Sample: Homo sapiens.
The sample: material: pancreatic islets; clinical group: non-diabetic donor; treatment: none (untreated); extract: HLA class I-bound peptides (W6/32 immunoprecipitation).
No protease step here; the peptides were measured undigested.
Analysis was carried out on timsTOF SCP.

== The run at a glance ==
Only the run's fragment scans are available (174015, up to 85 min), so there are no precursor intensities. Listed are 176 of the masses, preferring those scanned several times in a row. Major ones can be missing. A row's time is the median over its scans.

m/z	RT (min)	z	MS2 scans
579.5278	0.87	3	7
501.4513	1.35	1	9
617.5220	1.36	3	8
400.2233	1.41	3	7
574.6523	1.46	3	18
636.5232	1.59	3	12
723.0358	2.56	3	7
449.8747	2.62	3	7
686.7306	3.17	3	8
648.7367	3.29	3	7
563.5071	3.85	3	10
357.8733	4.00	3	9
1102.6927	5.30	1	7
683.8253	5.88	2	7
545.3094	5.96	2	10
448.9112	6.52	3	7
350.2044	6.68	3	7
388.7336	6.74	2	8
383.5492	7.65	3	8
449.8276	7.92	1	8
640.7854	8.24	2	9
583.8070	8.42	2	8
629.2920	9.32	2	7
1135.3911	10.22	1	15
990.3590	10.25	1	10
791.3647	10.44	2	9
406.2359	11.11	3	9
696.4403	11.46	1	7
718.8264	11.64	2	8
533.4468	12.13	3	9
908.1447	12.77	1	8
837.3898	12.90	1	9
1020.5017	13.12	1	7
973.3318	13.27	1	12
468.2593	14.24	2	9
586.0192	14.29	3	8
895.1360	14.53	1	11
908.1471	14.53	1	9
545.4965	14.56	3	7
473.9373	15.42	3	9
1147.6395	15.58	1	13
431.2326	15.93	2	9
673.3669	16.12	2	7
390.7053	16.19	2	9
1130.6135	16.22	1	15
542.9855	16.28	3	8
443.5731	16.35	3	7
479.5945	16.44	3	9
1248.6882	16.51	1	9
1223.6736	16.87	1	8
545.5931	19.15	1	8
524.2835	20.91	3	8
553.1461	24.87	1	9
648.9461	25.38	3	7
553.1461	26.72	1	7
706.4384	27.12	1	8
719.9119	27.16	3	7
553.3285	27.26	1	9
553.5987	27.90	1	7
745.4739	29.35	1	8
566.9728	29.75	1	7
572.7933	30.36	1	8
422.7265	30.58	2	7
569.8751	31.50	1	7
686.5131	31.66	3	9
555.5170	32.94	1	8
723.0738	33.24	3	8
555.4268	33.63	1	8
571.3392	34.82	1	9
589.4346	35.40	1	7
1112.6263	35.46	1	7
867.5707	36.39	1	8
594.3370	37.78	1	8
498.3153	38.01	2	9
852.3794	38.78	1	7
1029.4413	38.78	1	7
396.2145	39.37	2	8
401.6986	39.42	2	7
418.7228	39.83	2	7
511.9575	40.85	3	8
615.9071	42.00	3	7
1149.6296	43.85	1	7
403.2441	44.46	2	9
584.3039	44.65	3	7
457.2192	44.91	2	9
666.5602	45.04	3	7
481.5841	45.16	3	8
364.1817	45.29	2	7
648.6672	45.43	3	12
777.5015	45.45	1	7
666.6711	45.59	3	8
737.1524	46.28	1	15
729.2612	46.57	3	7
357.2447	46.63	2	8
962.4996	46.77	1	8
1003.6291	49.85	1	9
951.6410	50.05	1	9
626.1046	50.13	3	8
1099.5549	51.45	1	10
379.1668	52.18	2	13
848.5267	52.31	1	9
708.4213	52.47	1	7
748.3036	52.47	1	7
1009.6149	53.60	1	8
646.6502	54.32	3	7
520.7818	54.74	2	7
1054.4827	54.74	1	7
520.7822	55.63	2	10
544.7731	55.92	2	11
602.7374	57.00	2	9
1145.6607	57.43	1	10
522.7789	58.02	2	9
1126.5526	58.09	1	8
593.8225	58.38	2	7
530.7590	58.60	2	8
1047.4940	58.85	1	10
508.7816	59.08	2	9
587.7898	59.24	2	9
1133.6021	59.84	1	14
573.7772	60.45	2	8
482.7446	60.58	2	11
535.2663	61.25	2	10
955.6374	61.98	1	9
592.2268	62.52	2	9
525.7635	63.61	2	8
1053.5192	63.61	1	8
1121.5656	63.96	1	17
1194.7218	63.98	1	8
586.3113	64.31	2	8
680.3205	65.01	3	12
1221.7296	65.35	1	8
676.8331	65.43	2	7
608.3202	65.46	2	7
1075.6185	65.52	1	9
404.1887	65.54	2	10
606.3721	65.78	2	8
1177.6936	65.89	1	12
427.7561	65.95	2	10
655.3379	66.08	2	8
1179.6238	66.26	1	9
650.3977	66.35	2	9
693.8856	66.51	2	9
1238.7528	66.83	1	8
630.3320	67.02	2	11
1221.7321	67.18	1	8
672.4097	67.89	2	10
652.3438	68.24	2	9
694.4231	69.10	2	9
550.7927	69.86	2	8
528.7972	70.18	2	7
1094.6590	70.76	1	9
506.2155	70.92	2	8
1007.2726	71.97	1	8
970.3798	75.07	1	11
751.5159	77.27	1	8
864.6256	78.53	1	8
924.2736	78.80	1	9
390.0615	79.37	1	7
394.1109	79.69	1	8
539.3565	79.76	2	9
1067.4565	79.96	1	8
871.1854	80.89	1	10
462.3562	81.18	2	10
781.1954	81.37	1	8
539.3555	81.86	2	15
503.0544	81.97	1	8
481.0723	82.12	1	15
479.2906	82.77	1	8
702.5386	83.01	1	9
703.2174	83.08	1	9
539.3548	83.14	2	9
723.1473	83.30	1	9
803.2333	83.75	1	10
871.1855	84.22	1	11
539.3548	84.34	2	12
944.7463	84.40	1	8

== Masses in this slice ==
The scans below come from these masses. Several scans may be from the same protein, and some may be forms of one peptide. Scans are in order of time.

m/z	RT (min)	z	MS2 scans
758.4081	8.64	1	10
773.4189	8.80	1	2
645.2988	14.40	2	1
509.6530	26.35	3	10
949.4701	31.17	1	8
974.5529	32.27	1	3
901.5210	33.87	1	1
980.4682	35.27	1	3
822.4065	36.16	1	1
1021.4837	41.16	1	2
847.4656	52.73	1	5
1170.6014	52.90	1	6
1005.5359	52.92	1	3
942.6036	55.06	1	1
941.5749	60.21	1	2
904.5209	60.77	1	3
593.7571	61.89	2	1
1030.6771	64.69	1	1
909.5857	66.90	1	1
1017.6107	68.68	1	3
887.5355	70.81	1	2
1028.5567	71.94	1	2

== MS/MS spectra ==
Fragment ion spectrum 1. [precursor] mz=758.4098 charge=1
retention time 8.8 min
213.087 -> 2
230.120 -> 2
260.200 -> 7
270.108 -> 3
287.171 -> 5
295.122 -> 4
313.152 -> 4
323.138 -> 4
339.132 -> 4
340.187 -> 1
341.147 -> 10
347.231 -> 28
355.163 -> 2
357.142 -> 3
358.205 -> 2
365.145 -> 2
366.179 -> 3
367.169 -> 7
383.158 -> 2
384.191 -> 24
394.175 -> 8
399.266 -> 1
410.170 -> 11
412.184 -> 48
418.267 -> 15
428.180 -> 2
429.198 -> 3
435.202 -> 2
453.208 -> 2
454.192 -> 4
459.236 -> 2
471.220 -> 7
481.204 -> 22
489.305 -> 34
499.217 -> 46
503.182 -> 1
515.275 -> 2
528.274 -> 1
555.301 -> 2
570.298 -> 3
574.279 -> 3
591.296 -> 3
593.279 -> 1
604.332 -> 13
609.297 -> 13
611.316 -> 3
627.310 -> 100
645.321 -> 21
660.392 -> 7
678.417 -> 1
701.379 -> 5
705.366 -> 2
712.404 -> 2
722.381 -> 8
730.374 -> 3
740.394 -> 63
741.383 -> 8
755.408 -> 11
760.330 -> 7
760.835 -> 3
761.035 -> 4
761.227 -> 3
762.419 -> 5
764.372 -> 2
Ranked matches: {"GPDAASKL": "very high"}
Fragment matches: 260.200: y(2); 347.231: y(3); 418.267: y(4); 489.305: y(5); 604.332: y(6); 701.379: y(7); 270.108: b(3); 341.147: b(4); 412.184: b(5); 499.217: b(6); 627.310: b(7); 323.138: b(4)-18; 394.175: b(5)-18; 481.204: b(6)-18; 609.297: b(7)-18; 313.152: a(4); 384.191: a(5); 471.220: a(6); 740.394: precursor-18; 741.383: precursor-17; 213.087: internal PD; 287.171: internal ASK; 355.163: internal PDAA; 358.205: internal AASK; 570.298: internal PDAASK

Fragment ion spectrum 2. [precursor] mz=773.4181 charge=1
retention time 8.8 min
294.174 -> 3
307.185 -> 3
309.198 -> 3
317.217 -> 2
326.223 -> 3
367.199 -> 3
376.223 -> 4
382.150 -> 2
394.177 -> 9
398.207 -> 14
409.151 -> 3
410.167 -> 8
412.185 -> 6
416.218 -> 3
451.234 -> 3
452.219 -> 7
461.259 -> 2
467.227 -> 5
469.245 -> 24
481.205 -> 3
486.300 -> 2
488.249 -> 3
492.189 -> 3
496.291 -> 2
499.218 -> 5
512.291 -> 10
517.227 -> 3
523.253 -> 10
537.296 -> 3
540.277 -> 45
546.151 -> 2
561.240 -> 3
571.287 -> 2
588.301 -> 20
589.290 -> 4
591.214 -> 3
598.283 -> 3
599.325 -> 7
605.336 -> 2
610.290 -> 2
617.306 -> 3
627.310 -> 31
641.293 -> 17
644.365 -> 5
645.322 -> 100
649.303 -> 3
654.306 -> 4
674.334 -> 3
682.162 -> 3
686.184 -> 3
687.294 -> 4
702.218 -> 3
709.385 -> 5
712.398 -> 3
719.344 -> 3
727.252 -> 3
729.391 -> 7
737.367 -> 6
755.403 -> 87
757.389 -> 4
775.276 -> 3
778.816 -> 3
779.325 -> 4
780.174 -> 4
Ranked matches: {"KGPDAASK": "very high"}
Fragment matches: 376.223: y(4); 588.301: y(6); 645.322: y(7); 398.207: b(4); 469.245: b(5); 540.277: b(6); 627.310: b(7); 571.287: y(6)-17; 451.234: b(5)-18; 452.219: b(5)-17; 523.253: b(6)-17; 610.290: b(7)-17; 512.291: a(6); 599.325: a(7); 755.403: precursor-18

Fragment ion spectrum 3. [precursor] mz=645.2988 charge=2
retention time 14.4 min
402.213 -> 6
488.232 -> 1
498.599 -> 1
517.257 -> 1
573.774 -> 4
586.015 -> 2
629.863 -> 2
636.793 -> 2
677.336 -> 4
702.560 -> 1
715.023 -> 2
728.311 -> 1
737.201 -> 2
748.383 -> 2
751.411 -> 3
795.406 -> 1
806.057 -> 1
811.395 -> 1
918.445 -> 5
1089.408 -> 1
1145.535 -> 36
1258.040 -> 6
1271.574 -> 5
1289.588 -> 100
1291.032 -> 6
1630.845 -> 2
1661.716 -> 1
Ranked matches: no reliable match

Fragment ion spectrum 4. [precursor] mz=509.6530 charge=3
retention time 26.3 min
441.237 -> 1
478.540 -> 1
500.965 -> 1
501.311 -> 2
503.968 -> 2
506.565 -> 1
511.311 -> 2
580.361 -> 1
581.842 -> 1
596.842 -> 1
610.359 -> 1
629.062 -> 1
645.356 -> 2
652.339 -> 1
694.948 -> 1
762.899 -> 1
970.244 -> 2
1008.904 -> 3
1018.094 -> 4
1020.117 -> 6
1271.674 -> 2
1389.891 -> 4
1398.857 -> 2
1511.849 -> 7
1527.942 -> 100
Ranked matches: no reliable match

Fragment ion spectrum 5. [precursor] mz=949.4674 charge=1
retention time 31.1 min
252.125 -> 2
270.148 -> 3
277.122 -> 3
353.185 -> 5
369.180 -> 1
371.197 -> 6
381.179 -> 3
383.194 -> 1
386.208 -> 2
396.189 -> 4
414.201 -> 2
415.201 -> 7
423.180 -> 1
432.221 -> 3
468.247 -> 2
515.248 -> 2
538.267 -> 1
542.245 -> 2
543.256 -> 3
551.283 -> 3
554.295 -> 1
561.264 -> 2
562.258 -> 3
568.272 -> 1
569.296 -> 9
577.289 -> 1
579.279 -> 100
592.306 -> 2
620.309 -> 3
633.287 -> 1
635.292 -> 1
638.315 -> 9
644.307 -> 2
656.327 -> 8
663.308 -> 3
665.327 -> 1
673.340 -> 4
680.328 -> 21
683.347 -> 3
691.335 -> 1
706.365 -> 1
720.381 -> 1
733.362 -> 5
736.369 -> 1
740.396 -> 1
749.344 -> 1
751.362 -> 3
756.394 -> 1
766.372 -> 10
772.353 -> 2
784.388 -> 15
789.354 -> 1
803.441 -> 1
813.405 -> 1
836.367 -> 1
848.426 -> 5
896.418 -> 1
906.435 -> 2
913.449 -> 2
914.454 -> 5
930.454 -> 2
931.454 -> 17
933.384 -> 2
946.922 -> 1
Ranked matches: {"TPATPTSQF": "very high"}
Fragment matches: 381.179: y(3); 579.279: y(5); 680.328: y(6); 751.362: y(7); 848.426: y(8); 270.148: b(3); 371.197: b(4); 468.247: b(5); 569.296: b(6); 656.327: b(7); 784.388: b(8); 561.264: y(5)-18; 562.258: y(5)-17; 663.308: y(6)-17; 733.362: y(7)-18; 353.185: b(4)-18; 551.283: b(6)-18; 638.315: b(7)-18; 766.372: b(8)-18; 756.394: a(8); 931.454: precursor-18; 414.201: internal PTSQ

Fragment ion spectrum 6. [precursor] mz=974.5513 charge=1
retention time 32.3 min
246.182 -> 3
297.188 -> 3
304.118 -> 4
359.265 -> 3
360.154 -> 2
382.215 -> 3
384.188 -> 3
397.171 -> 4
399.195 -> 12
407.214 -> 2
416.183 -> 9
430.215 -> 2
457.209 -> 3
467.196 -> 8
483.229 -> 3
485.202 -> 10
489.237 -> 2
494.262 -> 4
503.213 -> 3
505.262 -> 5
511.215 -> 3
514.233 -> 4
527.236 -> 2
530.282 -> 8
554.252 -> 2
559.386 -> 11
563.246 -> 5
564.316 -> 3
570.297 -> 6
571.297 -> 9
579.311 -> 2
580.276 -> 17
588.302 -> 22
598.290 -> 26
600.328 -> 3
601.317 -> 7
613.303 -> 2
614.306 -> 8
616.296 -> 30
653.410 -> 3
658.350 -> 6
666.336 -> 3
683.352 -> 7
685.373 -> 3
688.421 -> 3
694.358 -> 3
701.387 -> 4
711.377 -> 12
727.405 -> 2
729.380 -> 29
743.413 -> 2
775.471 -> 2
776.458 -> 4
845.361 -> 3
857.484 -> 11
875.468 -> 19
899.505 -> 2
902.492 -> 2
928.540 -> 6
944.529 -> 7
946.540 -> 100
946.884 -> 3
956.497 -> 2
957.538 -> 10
Ranked matches: {"AQSESILKV": "very high"}
Fragment matches: 246.182: y(2); 359.265: y(3); 559.386: y(5); 688.421: y(6); 775.471: y(7); 416.183: b(4); 503.213: b(5); 616.296: b(6); 729.380: b(7); 857.484: b(8); 485.202: b(5)-18; 598.290: b(6)-18; 711.377: b(7)-18; 588.302: a(6); 701.387: a(7); 957.538: precursor-17; 304.118: internal SES

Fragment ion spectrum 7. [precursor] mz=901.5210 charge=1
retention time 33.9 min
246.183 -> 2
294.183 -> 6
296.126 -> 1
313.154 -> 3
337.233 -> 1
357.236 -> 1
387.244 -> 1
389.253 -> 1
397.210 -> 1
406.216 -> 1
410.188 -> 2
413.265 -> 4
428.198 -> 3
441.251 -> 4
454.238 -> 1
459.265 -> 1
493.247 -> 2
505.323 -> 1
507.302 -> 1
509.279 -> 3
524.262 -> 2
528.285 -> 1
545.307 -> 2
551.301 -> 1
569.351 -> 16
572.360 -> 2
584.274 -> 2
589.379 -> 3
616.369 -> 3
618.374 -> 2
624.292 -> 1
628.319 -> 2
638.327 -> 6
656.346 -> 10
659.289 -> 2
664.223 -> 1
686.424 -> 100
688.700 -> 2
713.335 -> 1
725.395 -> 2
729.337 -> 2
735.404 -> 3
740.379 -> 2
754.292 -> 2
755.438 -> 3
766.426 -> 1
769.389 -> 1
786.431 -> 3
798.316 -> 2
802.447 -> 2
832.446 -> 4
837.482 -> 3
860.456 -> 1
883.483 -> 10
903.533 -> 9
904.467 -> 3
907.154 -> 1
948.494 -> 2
Ranked matches: {"SQPPVFKV": "very high"}
Fragment matches: 246.183: y(2); 589.379: y(5); 686.424: y(6); 313.154: b(3); 509.279: b(5); 656.346: b(6); 572.360: y(5)-17; 638.327: b(6)-18; 766.426: b(7)-18; 883.483: precursor-18; 294.183: internal PPV; 441.251: internal PPVF; 569.351: internal PPVFK

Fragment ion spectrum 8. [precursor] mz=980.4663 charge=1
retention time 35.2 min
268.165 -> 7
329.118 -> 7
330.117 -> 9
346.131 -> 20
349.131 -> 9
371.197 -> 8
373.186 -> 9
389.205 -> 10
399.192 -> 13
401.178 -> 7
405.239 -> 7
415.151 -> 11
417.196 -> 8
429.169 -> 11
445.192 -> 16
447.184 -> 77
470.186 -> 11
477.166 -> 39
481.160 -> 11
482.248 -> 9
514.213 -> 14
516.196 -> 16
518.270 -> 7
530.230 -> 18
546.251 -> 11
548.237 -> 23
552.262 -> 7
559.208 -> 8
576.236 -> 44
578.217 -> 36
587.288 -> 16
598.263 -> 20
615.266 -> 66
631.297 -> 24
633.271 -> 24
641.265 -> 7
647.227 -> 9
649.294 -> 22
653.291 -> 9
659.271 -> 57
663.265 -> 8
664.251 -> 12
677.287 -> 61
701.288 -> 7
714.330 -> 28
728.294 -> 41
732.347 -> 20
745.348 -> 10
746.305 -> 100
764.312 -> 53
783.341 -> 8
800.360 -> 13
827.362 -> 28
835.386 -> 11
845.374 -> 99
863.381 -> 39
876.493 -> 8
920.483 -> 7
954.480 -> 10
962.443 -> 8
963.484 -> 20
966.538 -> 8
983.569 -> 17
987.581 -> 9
Ranked matches: {"VMTDETSVV": "very high"}
Fragment matches: 405.239: y(4); 649.294: y(6); 447.184: b(4); 576.236: b(5); 677.287: b(6); 764.312: b(7); 863.381: b(8); 631.297: y(6)-18; 732.347: y(7)-18; 429.169: b(4)-18; 659.271: b(6)-18; 746.305: b(7)-18; 845.374: b(8)-18; 548.237: a(5); 835.386: a(8); 962.443: precursor-18; 417.196: internal ETSV; 477.166: internal MTDE

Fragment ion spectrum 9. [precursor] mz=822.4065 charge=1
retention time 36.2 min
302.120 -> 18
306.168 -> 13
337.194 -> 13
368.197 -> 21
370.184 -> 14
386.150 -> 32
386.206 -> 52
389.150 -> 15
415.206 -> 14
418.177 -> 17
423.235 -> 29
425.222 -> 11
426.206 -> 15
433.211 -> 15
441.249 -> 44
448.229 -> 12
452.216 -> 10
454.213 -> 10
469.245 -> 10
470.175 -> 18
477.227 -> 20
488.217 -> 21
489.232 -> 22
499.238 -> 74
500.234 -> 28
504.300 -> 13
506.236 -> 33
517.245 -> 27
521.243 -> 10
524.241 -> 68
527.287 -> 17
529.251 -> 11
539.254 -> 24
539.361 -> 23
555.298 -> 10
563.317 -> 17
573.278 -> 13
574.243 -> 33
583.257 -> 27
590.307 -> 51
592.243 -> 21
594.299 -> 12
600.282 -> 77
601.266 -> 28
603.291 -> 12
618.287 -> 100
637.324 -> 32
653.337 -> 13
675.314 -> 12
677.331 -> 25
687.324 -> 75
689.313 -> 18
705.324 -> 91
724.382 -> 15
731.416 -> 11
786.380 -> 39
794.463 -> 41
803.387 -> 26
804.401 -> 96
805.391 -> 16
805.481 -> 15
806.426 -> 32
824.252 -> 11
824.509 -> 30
Ranked matches: {"GQISMTSV": "very high"}
Fragment matches: 306.168: y(3); 524.241: y(5); 637.324: y(6); 386.206: b(4); 517.245: b(5); 618.287: b(6); 705.324: b(7); 506.236: y(5)-18; 368.197: b(4)-18; 499.238: b(5)-18; 600.282: b(6)-18; 601.266: b(6)-17; 687.324: b(7)-18; 590.307: a(6); 677.331: a(7); 804.401: precursor-18; 805.391: precursor-17; 433.211: internal ISMT; 500.234: b(5)-18 M+1

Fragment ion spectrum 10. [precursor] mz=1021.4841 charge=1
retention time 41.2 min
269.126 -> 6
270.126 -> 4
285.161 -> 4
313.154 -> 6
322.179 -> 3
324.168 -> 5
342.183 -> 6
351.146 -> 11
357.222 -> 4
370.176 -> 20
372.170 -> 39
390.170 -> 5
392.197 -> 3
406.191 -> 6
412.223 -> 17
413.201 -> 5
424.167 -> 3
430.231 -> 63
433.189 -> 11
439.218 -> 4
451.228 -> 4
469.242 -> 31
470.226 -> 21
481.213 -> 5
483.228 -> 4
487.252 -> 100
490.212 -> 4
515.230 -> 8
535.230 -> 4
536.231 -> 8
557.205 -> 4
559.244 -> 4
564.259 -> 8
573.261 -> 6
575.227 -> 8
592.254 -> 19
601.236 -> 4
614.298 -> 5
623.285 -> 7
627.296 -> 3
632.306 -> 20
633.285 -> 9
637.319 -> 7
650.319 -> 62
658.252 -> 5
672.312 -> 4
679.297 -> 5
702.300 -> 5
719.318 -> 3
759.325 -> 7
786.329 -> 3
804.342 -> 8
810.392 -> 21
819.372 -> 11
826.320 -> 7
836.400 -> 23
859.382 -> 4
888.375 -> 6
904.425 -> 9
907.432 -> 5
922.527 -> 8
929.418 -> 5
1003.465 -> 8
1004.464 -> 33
Ranked matches: {"GQWYGPNTV": "very high"}
Fragment matches: 430.231: y(4); 487.252: y(5); 650.319: y(6); 836.400: y(7); 372.170: b(3); 535.230: b(4); 592.254: b(5); 412.223: y(4)-18; 413.201: y(4)-17; 469.242: y(5)-18; 470.226: y(5)-17; 632.306: y(6)-18; 633.285: y(6)-17; 819.372: y(7)-17; 575.227: b(5)-17; 786.329: b(7)-17; 564.259: a(5); 1003.465: precursor-18; 1004.464: precursor-17; 269.126: internal GPN; 313.154: internal PNT; 370.176: internal GPNT

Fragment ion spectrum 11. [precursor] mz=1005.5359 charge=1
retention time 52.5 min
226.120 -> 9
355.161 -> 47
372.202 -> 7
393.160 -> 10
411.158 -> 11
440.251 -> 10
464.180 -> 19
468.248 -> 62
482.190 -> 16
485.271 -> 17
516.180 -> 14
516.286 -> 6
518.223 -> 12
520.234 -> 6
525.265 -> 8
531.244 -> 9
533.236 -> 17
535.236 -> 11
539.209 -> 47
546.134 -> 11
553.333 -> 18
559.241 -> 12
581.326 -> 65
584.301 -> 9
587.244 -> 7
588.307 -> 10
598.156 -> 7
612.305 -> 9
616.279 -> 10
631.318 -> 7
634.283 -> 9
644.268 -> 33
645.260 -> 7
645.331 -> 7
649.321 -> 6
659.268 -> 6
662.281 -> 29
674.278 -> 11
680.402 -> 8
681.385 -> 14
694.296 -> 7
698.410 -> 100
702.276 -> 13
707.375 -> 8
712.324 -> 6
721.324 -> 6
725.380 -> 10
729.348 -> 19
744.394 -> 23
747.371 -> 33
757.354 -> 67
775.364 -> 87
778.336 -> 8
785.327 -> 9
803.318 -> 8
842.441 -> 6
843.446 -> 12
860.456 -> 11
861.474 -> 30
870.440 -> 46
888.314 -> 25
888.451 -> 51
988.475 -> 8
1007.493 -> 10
Ranked matches: {"GSYPQELIV": "very high"}
Fragment matches: 698.410: y(6); 861.474: y(7); 533.236: b(5); 662.281: b(6); 775.364: b(7); 888.451: b(8); 680.402: y(6)-18; 681.385: y(6)-17; 644.268: b(6)-18; 757.354: b(7)-18; 870.440: b(8)-18; 634.283: a(6); 747.371: a(7); 860.456: a(8); 226.120: internal PQ; 355.161: internal PQE; 468.248: internal PQEL; 518.223: internal YPQE; 581.326: internal PQELI

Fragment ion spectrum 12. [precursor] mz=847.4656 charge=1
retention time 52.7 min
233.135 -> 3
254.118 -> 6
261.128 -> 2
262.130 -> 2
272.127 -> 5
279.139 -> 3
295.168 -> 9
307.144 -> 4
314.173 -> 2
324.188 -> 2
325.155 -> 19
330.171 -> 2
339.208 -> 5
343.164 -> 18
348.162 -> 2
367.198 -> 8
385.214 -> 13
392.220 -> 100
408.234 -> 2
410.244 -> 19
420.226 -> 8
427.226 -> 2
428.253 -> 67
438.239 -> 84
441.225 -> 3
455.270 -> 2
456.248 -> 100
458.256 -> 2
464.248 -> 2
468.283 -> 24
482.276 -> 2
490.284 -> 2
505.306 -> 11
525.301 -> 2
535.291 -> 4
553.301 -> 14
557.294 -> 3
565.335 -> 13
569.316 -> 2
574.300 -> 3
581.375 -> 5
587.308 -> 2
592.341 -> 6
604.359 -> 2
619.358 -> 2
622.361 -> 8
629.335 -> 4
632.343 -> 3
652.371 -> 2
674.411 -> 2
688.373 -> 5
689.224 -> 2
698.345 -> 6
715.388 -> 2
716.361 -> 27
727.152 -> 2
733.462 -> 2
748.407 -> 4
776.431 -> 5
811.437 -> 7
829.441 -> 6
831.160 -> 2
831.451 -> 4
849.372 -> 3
Ranked matches: {"APSSLPYL": "high"}
Fragment matches: 295.168: y(2); 392.220: y(3); 505.306: y(4); 592.341: y(5); 776.431: y(7); 343.164: b(4); 456.248: b(5); 553.301: b(6); 716.361: b(7); 325.155: b(4)-18; 438.239: b(5)-18; 535.291: b(6)-18; 698.345: b(7)-18; 428.253: a(5); 525.301: a(6); 688.373: a(7); 829.441: precursor-18; 233.135: internal PY-28; 254.118: internal PSS-18; 261.128: internal PY; 272.127: internal PSS; 385.214: internal PSSL

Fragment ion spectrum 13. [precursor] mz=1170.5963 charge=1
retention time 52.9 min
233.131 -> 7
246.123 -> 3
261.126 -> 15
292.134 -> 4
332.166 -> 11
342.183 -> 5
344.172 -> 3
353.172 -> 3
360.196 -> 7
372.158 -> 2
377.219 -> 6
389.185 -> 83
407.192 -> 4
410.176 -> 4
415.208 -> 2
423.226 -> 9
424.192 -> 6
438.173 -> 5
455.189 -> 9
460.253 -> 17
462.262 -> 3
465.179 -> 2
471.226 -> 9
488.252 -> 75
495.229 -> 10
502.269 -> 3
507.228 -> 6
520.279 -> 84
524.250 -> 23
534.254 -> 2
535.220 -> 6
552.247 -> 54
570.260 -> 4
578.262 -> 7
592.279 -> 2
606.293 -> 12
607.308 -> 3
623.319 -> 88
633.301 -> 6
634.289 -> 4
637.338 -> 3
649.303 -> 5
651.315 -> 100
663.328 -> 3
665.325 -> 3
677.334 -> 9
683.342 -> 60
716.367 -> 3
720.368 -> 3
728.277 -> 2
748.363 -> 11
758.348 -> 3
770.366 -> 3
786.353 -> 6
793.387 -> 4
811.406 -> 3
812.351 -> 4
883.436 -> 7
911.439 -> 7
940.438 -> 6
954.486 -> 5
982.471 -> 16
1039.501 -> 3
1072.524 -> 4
Ranked matches: {"VPYQYPYAGL": "very high"}
Fragment matches: 423.226: y(4); 520.279: y(5); 683.342: y(6); 811.406: y(7); 360.196: b(3); 488.252: b(4); 651.315: b(5); 748.363: b(6); 911.439: b(7); 982.471: b(8); 1039.501: b(9); 633.301: b(5)-18; 634.289: b(5)-17; 460.253: a(4); 623.319: a(5); 720.368: a(6); 883.436: a(7); 954.486: a(8); 233.131: internal PY-28; 261.126: internal PY; 292.134: internal YQ; 332.166: internal PYA; 389.185: internal PYQ; 424.192: internal YPY; 455.189: internal YQY; 495.229: internal YPYA; 552.247: internal PYQY; 649.303: internal PYQYP

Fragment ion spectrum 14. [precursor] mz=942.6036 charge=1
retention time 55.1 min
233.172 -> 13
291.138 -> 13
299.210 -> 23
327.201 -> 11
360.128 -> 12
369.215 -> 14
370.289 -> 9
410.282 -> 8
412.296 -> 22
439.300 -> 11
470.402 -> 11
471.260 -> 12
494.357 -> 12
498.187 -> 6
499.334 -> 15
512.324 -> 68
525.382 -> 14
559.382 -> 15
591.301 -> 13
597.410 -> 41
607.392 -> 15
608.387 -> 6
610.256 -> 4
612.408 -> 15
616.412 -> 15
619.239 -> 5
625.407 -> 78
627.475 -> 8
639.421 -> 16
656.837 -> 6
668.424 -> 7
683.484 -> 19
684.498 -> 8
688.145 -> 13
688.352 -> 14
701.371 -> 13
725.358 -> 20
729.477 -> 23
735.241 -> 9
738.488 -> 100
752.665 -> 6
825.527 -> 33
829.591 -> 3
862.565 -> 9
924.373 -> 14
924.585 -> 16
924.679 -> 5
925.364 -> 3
Ranked matches: {"NVLGKLLSV": "very high"}
Fragment matches: 559.382: y(5); 616.412: y(6); 729.477: y(7); 327.201: b(3); 512.324: b(5); 625.407: b(6); 738.488: b(7); 825.527: b(8); 607.392: b(6)-18; 608.387: b(6)-17; 299.210: a(3); 597.410: a(6); 924.585: precursor-18; 412.296: internal LGKL

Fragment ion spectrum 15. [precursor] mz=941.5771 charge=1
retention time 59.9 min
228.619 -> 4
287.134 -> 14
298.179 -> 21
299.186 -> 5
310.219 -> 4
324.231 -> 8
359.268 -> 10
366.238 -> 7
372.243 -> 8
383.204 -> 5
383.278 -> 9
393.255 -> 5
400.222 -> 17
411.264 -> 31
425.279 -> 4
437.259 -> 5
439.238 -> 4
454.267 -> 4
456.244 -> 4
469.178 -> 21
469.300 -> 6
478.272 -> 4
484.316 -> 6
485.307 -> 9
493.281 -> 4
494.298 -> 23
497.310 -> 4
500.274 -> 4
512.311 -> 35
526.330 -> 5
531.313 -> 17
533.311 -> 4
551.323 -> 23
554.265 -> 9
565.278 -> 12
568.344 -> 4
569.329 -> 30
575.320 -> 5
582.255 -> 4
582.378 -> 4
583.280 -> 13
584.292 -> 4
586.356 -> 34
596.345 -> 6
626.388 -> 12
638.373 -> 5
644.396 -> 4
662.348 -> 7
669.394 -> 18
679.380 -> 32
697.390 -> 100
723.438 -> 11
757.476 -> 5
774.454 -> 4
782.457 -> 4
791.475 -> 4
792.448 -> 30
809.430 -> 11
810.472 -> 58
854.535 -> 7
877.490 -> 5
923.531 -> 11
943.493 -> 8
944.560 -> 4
Ranked matches: {"SPLLTGQIL": "very high"}
Fragment matches: 531.313: y(5); 644.396: y(6); 757.476: y(7); 854.535: y(8); 298.179: b(3); 411.264: b(4); 512.311: b(5); 569.329: b(6); 697.390: b(7); 810.472: b(8); 626.388: y(6)-18; 393.255: b(4)-18; 494.298: b(5)-18; 551.323: b(6)-18; 679.380: b(7)-18; 792.448: b(8)-18; 484.316: a(5); 669.394: a(7); 287.134: internal TGQ; 324.231: internal PLL; 400.222: internal LTGQ; 425.279: internal PLLT; 299.186: b(3) M+1

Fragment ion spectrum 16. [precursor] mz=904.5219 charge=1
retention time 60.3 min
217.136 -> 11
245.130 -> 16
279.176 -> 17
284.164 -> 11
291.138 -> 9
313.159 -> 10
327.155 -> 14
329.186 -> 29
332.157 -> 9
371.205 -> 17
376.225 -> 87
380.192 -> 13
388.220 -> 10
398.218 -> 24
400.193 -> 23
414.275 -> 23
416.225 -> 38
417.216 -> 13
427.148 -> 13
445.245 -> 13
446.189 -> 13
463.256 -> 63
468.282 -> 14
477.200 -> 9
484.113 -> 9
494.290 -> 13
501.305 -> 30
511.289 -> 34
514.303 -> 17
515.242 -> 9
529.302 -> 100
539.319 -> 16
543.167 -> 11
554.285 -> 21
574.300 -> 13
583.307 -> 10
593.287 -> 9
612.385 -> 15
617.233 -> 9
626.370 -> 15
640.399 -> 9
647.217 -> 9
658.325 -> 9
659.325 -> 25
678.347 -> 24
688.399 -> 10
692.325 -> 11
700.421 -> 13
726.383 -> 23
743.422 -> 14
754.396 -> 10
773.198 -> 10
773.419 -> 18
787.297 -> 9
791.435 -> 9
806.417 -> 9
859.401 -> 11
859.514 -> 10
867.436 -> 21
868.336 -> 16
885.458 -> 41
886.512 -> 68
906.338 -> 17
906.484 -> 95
Ranked matches: {"LLSGASPFL": "low", "LSQLSPFL": "very low", "LNTSLPFL": "very low"}
Fragment matches for the leading candidate: 279.176: y(2); 376.225: y(3); 463.256: y(4); 678.347: y(7); 791.435: y(8); 529.302: b(6); 626.370: b(7); 773.419: b(8); 445.245: y(4)-18; 511.289: b(6)-18; 501.305: a(6); 886.512: precursor-18; 329.186: internal LSGA; 332.157: internal SPF

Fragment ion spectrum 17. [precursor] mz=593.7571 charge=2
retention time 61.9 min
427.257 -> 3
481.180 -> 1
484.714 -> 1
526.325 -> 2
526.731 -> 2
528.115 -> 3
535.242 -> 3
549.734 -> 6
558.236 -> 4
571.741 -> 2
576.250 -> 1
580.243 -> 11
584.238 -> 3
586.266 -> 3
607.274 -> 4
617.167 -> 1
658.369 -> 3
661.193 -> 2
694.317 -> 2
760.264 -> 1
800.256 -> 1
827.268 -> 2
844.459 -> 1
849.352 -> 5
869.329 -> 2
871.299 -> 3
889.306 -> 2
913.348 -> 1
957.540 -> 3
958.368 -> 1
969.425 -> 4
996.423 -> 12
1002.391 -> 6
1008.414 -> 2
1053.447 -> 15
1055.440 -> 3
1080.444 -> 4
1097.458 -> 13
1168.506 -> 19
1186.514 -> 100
Ranked matches: unassigned

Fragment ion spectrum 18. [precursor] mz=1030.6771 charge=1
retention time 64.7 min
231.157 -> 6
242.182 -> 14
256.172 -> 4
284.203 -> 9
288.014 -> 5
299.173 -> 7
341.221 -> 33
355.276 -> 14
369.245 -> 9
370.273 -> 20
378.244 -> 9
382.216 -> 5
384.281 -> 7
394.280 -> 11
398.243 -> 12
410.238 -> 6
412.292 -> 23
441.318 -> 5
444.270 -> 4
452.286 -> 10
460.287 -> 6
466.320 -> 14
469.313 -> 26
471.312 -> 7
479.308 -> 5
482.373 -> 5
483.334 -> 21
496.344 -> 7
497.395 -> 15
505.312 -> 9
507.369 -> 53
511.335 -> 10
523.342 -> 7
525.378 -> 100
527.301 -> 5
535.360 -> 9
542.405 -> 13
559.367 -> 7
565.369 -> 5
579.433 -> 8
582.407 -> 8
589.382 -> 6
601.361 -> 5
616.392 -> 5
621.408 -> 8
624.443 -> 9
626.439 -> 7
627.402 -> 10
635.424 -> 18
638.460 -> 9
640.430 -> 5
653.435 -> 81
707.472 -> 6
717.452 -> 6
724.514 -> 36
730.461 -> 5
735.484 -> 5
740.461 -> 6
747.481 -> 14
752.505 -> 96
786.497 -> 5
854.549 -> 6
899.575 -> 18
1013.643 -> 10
Ranked matches: {"GILKLQVFL": "very high"}
Fragment matches: 378.244: y(3); 747.481: y(6); 284.203: b(3); 412.292: b(4); 525.378: b(5); 653.435: b(6); 752.505: b(7); 899.575: b(8); 730.461: y(6)-17; 394.280: b(4)-18; 507.369: b(5)-18; 635.424: b(6)-18; 735.484: b(7)-17; 724.514: a(7); 1013.643: precursor-17; 341.221: internal LQV; 355.276: internal ILK; 469.313: internal KLQV; 483.334: internal LKLQ

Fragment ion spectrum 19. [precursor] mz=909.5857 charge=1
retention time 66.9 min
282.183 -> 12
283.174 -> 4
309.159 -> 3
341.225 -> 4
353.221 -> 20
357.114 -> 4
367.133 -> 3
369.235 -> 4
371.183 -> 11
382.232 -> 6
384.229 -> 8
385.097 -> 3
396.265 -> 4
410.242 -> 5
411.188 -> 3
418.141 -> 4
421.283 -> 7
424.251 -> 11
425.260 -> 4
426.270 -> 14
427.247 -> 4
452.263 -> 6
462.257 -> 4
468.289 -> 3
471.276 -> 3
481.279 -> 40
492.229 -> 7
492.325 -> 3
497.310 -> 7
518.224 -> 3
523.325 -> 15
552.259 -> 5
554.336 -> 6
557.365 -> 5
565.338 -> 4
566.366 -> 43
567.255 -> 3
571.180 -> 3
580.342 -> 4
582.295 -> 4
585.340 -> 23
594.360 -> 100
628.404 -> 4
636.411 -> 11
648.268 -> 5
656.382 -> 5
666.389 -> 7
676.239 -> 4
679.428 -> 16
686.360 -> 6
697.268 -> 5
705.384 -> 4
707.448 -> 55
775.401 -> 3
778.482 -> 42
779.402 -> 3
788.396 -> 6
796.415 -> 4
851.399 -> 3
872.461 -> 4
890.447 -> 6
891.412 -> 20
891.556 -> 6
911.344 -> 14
Ranked matches: {"APLAAGIIAL": "moderate", "PLAAALGLAL": "very low"}
Fragment matches for the leading candidate: 557.365: y(6); 628.404: y(7); 282.183: b(3); 353.221: b(4); 424.251: b(5); 481.279: b(6); 594.360: b(7); 707.448: b(8); 778.482: b(9); 396.265: a(5); 566.366: a(7); 891.556: precursor-18; 410.242: internal PLAAG; 523.325: internal PLAAGI; 425.260: b(5) M+1

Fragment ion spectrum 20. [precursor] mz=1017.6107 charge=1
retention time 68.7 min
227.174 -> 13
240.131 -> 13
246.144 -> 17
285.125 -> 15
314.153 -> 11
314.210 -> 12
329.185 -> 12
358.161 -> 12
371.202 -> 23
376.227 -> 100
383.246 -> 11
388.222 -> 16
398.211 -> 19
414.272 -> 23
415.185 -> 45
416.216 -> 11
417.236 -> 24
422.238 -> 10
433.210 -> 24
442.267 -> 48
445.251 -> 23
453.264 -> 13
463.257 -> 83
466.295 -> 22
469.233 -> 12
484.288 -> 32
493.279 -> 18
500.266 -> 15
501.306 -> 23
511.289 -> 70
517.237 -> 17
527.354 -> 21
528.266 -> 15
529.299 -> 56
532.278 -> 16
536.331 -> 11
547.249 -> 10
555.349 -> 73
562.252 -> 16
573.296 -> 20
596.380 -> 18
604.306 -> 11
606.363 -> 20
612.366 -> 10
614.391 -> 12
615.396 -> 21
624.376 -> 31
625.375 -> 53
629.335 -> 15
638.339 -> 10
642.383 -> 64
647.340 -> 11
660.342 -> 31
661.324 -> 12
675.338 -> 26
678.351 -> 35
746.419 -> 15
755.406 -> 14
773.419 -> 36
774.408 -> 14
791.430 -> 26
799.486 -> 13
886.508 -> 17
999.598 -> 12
Ranked matches: {"ILLSGASPFL": "high", "LLSQSIPIF": "very low"}
Fragment matches for the leading candidate: 376.227: y(3); 463.257: y(4); 678.351: y(7); 791.430: y(8); 227.174: b(2); 555.349: b(6); 642.383: b(7); 886.508: b(9); 445.251: y(4)-18; 573.296: y(6)-18; 660.342: y(7)-18; 773.419: y(8)-18; 466.295: b(5)-18; 624.376: b(7)-18; 527.354: a(6); 614.391: a(7); 999.598: precursor-18; 314.210: internal LLS; 329.185: internal LSGA

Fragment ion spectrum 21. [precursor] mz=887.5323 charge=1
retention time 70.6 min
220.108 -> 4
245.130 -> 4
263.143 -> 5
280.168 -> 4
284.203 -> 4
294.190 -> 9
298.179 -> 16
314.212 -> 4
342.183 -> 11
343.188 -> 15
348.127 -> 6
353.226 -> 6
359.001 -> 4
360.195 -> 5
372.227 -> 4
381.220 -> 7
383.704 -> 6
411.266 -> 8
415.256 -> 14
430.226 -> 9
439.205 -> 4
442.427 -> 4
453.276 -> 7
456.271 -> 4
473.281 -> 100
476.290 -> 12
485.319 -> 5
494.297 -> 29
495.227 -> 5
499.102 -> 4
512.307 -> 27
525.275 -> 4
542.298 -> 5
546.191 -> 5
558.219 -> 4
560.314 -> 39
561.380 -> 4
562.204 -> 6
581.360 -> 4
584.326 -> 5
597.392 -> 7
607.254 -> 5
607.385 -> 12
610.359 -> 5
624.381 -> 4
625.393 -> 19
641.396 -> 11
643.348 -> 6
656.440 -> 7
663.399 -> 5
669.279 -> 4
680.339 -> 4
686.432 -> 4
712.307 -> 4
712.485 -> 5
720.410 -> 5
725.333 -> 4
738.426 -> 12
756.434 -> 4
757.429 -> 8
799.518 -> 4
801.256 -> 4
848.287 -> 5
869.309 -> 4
Ranked matches: {"TLISPLML": "high"}
Fragment matches: 263.143: y(2); 473.281: y(4); 560.314: y(5); 415.256: b(4); 512.307: b(5); 625.393: b(6); 756.434: b(7); 245.130: y(2)-18; 542.298: y(5)-18; 494.297: b(5)-18; 607.385: b(6)-18; 738.426: b(7)-18; 597.392: a(6); 280.168: internal ISP-18; 298.179: internal ISP; 314.212: internal LIS; 342.183: internal PLM; 411.266: internal LISP

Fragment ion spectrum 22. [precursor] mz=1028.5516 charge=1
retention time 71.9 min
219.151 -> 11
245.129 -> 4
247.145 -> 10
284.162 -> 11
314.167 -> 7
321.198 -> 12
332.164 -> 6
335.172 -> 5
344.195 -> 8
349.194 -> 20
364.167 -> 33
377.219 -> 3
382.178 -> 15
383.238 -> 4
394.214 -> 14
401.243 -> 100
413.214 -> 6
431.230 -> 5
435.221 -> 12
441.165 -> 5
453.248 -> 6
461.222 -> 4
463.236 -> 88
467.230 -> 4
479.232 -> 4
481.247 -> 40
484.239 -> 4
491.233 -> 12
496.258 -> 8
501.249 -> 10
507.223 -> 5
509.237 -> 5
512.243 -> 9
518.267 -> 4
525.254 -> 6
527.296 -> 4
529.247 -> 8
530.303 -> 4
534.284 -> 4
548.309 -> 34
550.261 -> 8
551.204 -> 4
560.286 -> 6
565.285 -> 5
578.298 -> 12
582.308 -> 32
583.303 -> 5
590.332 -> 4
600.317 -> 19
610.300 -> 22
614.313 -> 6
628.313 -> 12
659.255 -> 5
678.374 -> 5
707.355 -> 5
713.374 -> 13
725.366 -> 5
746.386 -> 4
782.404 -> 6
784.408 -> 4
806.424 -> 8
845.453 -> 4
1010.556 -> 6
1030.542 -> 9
Ranked matches: {"FVFSFPVSV": "very high"}
Fragment matches: 401.243: y(4); 548.309: y(5); 782.404: y(7); 247.145: b(2); 394.214: b(3); 481.247: b(4); 628.313: b(5); 725.366: b(6); 530.303: y(5)-18; 463.236: b(4)-18; 610.300: b(5)-18; 707.355: b(6)-18; 806.424: b(7)-18; 219.151: a(2); 453.248: a(4); 600.317: a(5); 245.129: internal FP; 284.162: internal PVS; 332.164: internal SFP; 344.195: internal FPV; 364.167: internal FSF-18; 382.178: internal FSF; 431.230: internal SFPV; 479.232: internal FSFP

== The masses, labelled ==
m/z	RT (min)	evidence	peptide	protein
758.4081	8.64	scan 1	GPDAASKL	PSMC1
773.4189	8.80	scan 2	KGPDAASK	PSMC1
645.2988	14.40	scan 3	unknown	-
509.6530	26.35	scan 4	unknown	-
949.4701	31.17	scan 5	TPATPTSQF	DUSP4
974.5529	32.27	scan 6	AQSESILKV	INF2
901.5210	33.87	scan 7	SQPPVFKV	TRIM28
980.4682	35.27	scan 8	VMTDETSVV	PLEKHB2
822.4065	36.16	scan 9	GQISMTSV	NCOA2
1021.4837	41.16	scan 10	GQWYGPNTV	ATG4B
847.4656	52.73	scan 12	APSSLPYL	DUSP4
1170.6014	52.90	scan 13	VPYQYPYAGL	PLEKHB2
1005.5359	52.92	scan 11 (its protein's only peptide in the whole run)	GSYPQELIV	MTMR3 (rests on one peptide)
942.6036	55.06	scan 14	NVLGKLLSV	DAPK1
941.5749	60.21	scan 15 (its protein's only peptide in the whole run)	SPLLTGQIL	COG2 (rests on one peptide)
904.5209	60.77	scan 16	LLSGASPFL (only a guess)	DAPK1 (or a close relative), if the peptide is right
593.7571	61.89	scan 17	unknown	-
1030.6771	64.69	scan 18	GILKLQVFL	IAPP
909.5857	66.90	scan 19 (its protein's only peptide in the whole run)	APLAAGIIAL (uncertain)	FURIN, if the peptide is right (rests on one peptide)
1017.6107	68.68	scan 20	ILLSGASPFL	DAPK1 (or a close relative)
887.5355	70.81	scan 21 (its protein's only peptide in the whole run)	TLISPLML	KDM4A (rests on one peptide)
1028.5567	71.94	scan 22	FVFSFPVSV	DUSP4

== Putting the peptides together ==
- Scans 1 and 2: 2 peptides of 26S proteasome regulatory subunit 4 (PSMC1, P62191). These scans cover residues 41-49 of its 440 residues.
- Scans 5, 12 and 22: 3 peptides of Dual specificity protein phosphatase 4 (DUSP4, Q13115). These scans cover residues 356-372 and 377-384 of its 394 residues.
- Scans 8 and 13: 2 peptides of Pleckstrin homology domain-containing family B member 2 (PLEKHB2, Q96CS7). These scans cover residues 118-126 and 170-179 of its 222 residues.
- Scans 14 and 20: 2 peptides of Death-associated protein kinase 1 (DAPK1, P53355). These scans cover residues 209-218 and 1043-1051 of its 1430 residues. 1 of the peptides could also come from a close relative. Scan 16 may belong here too.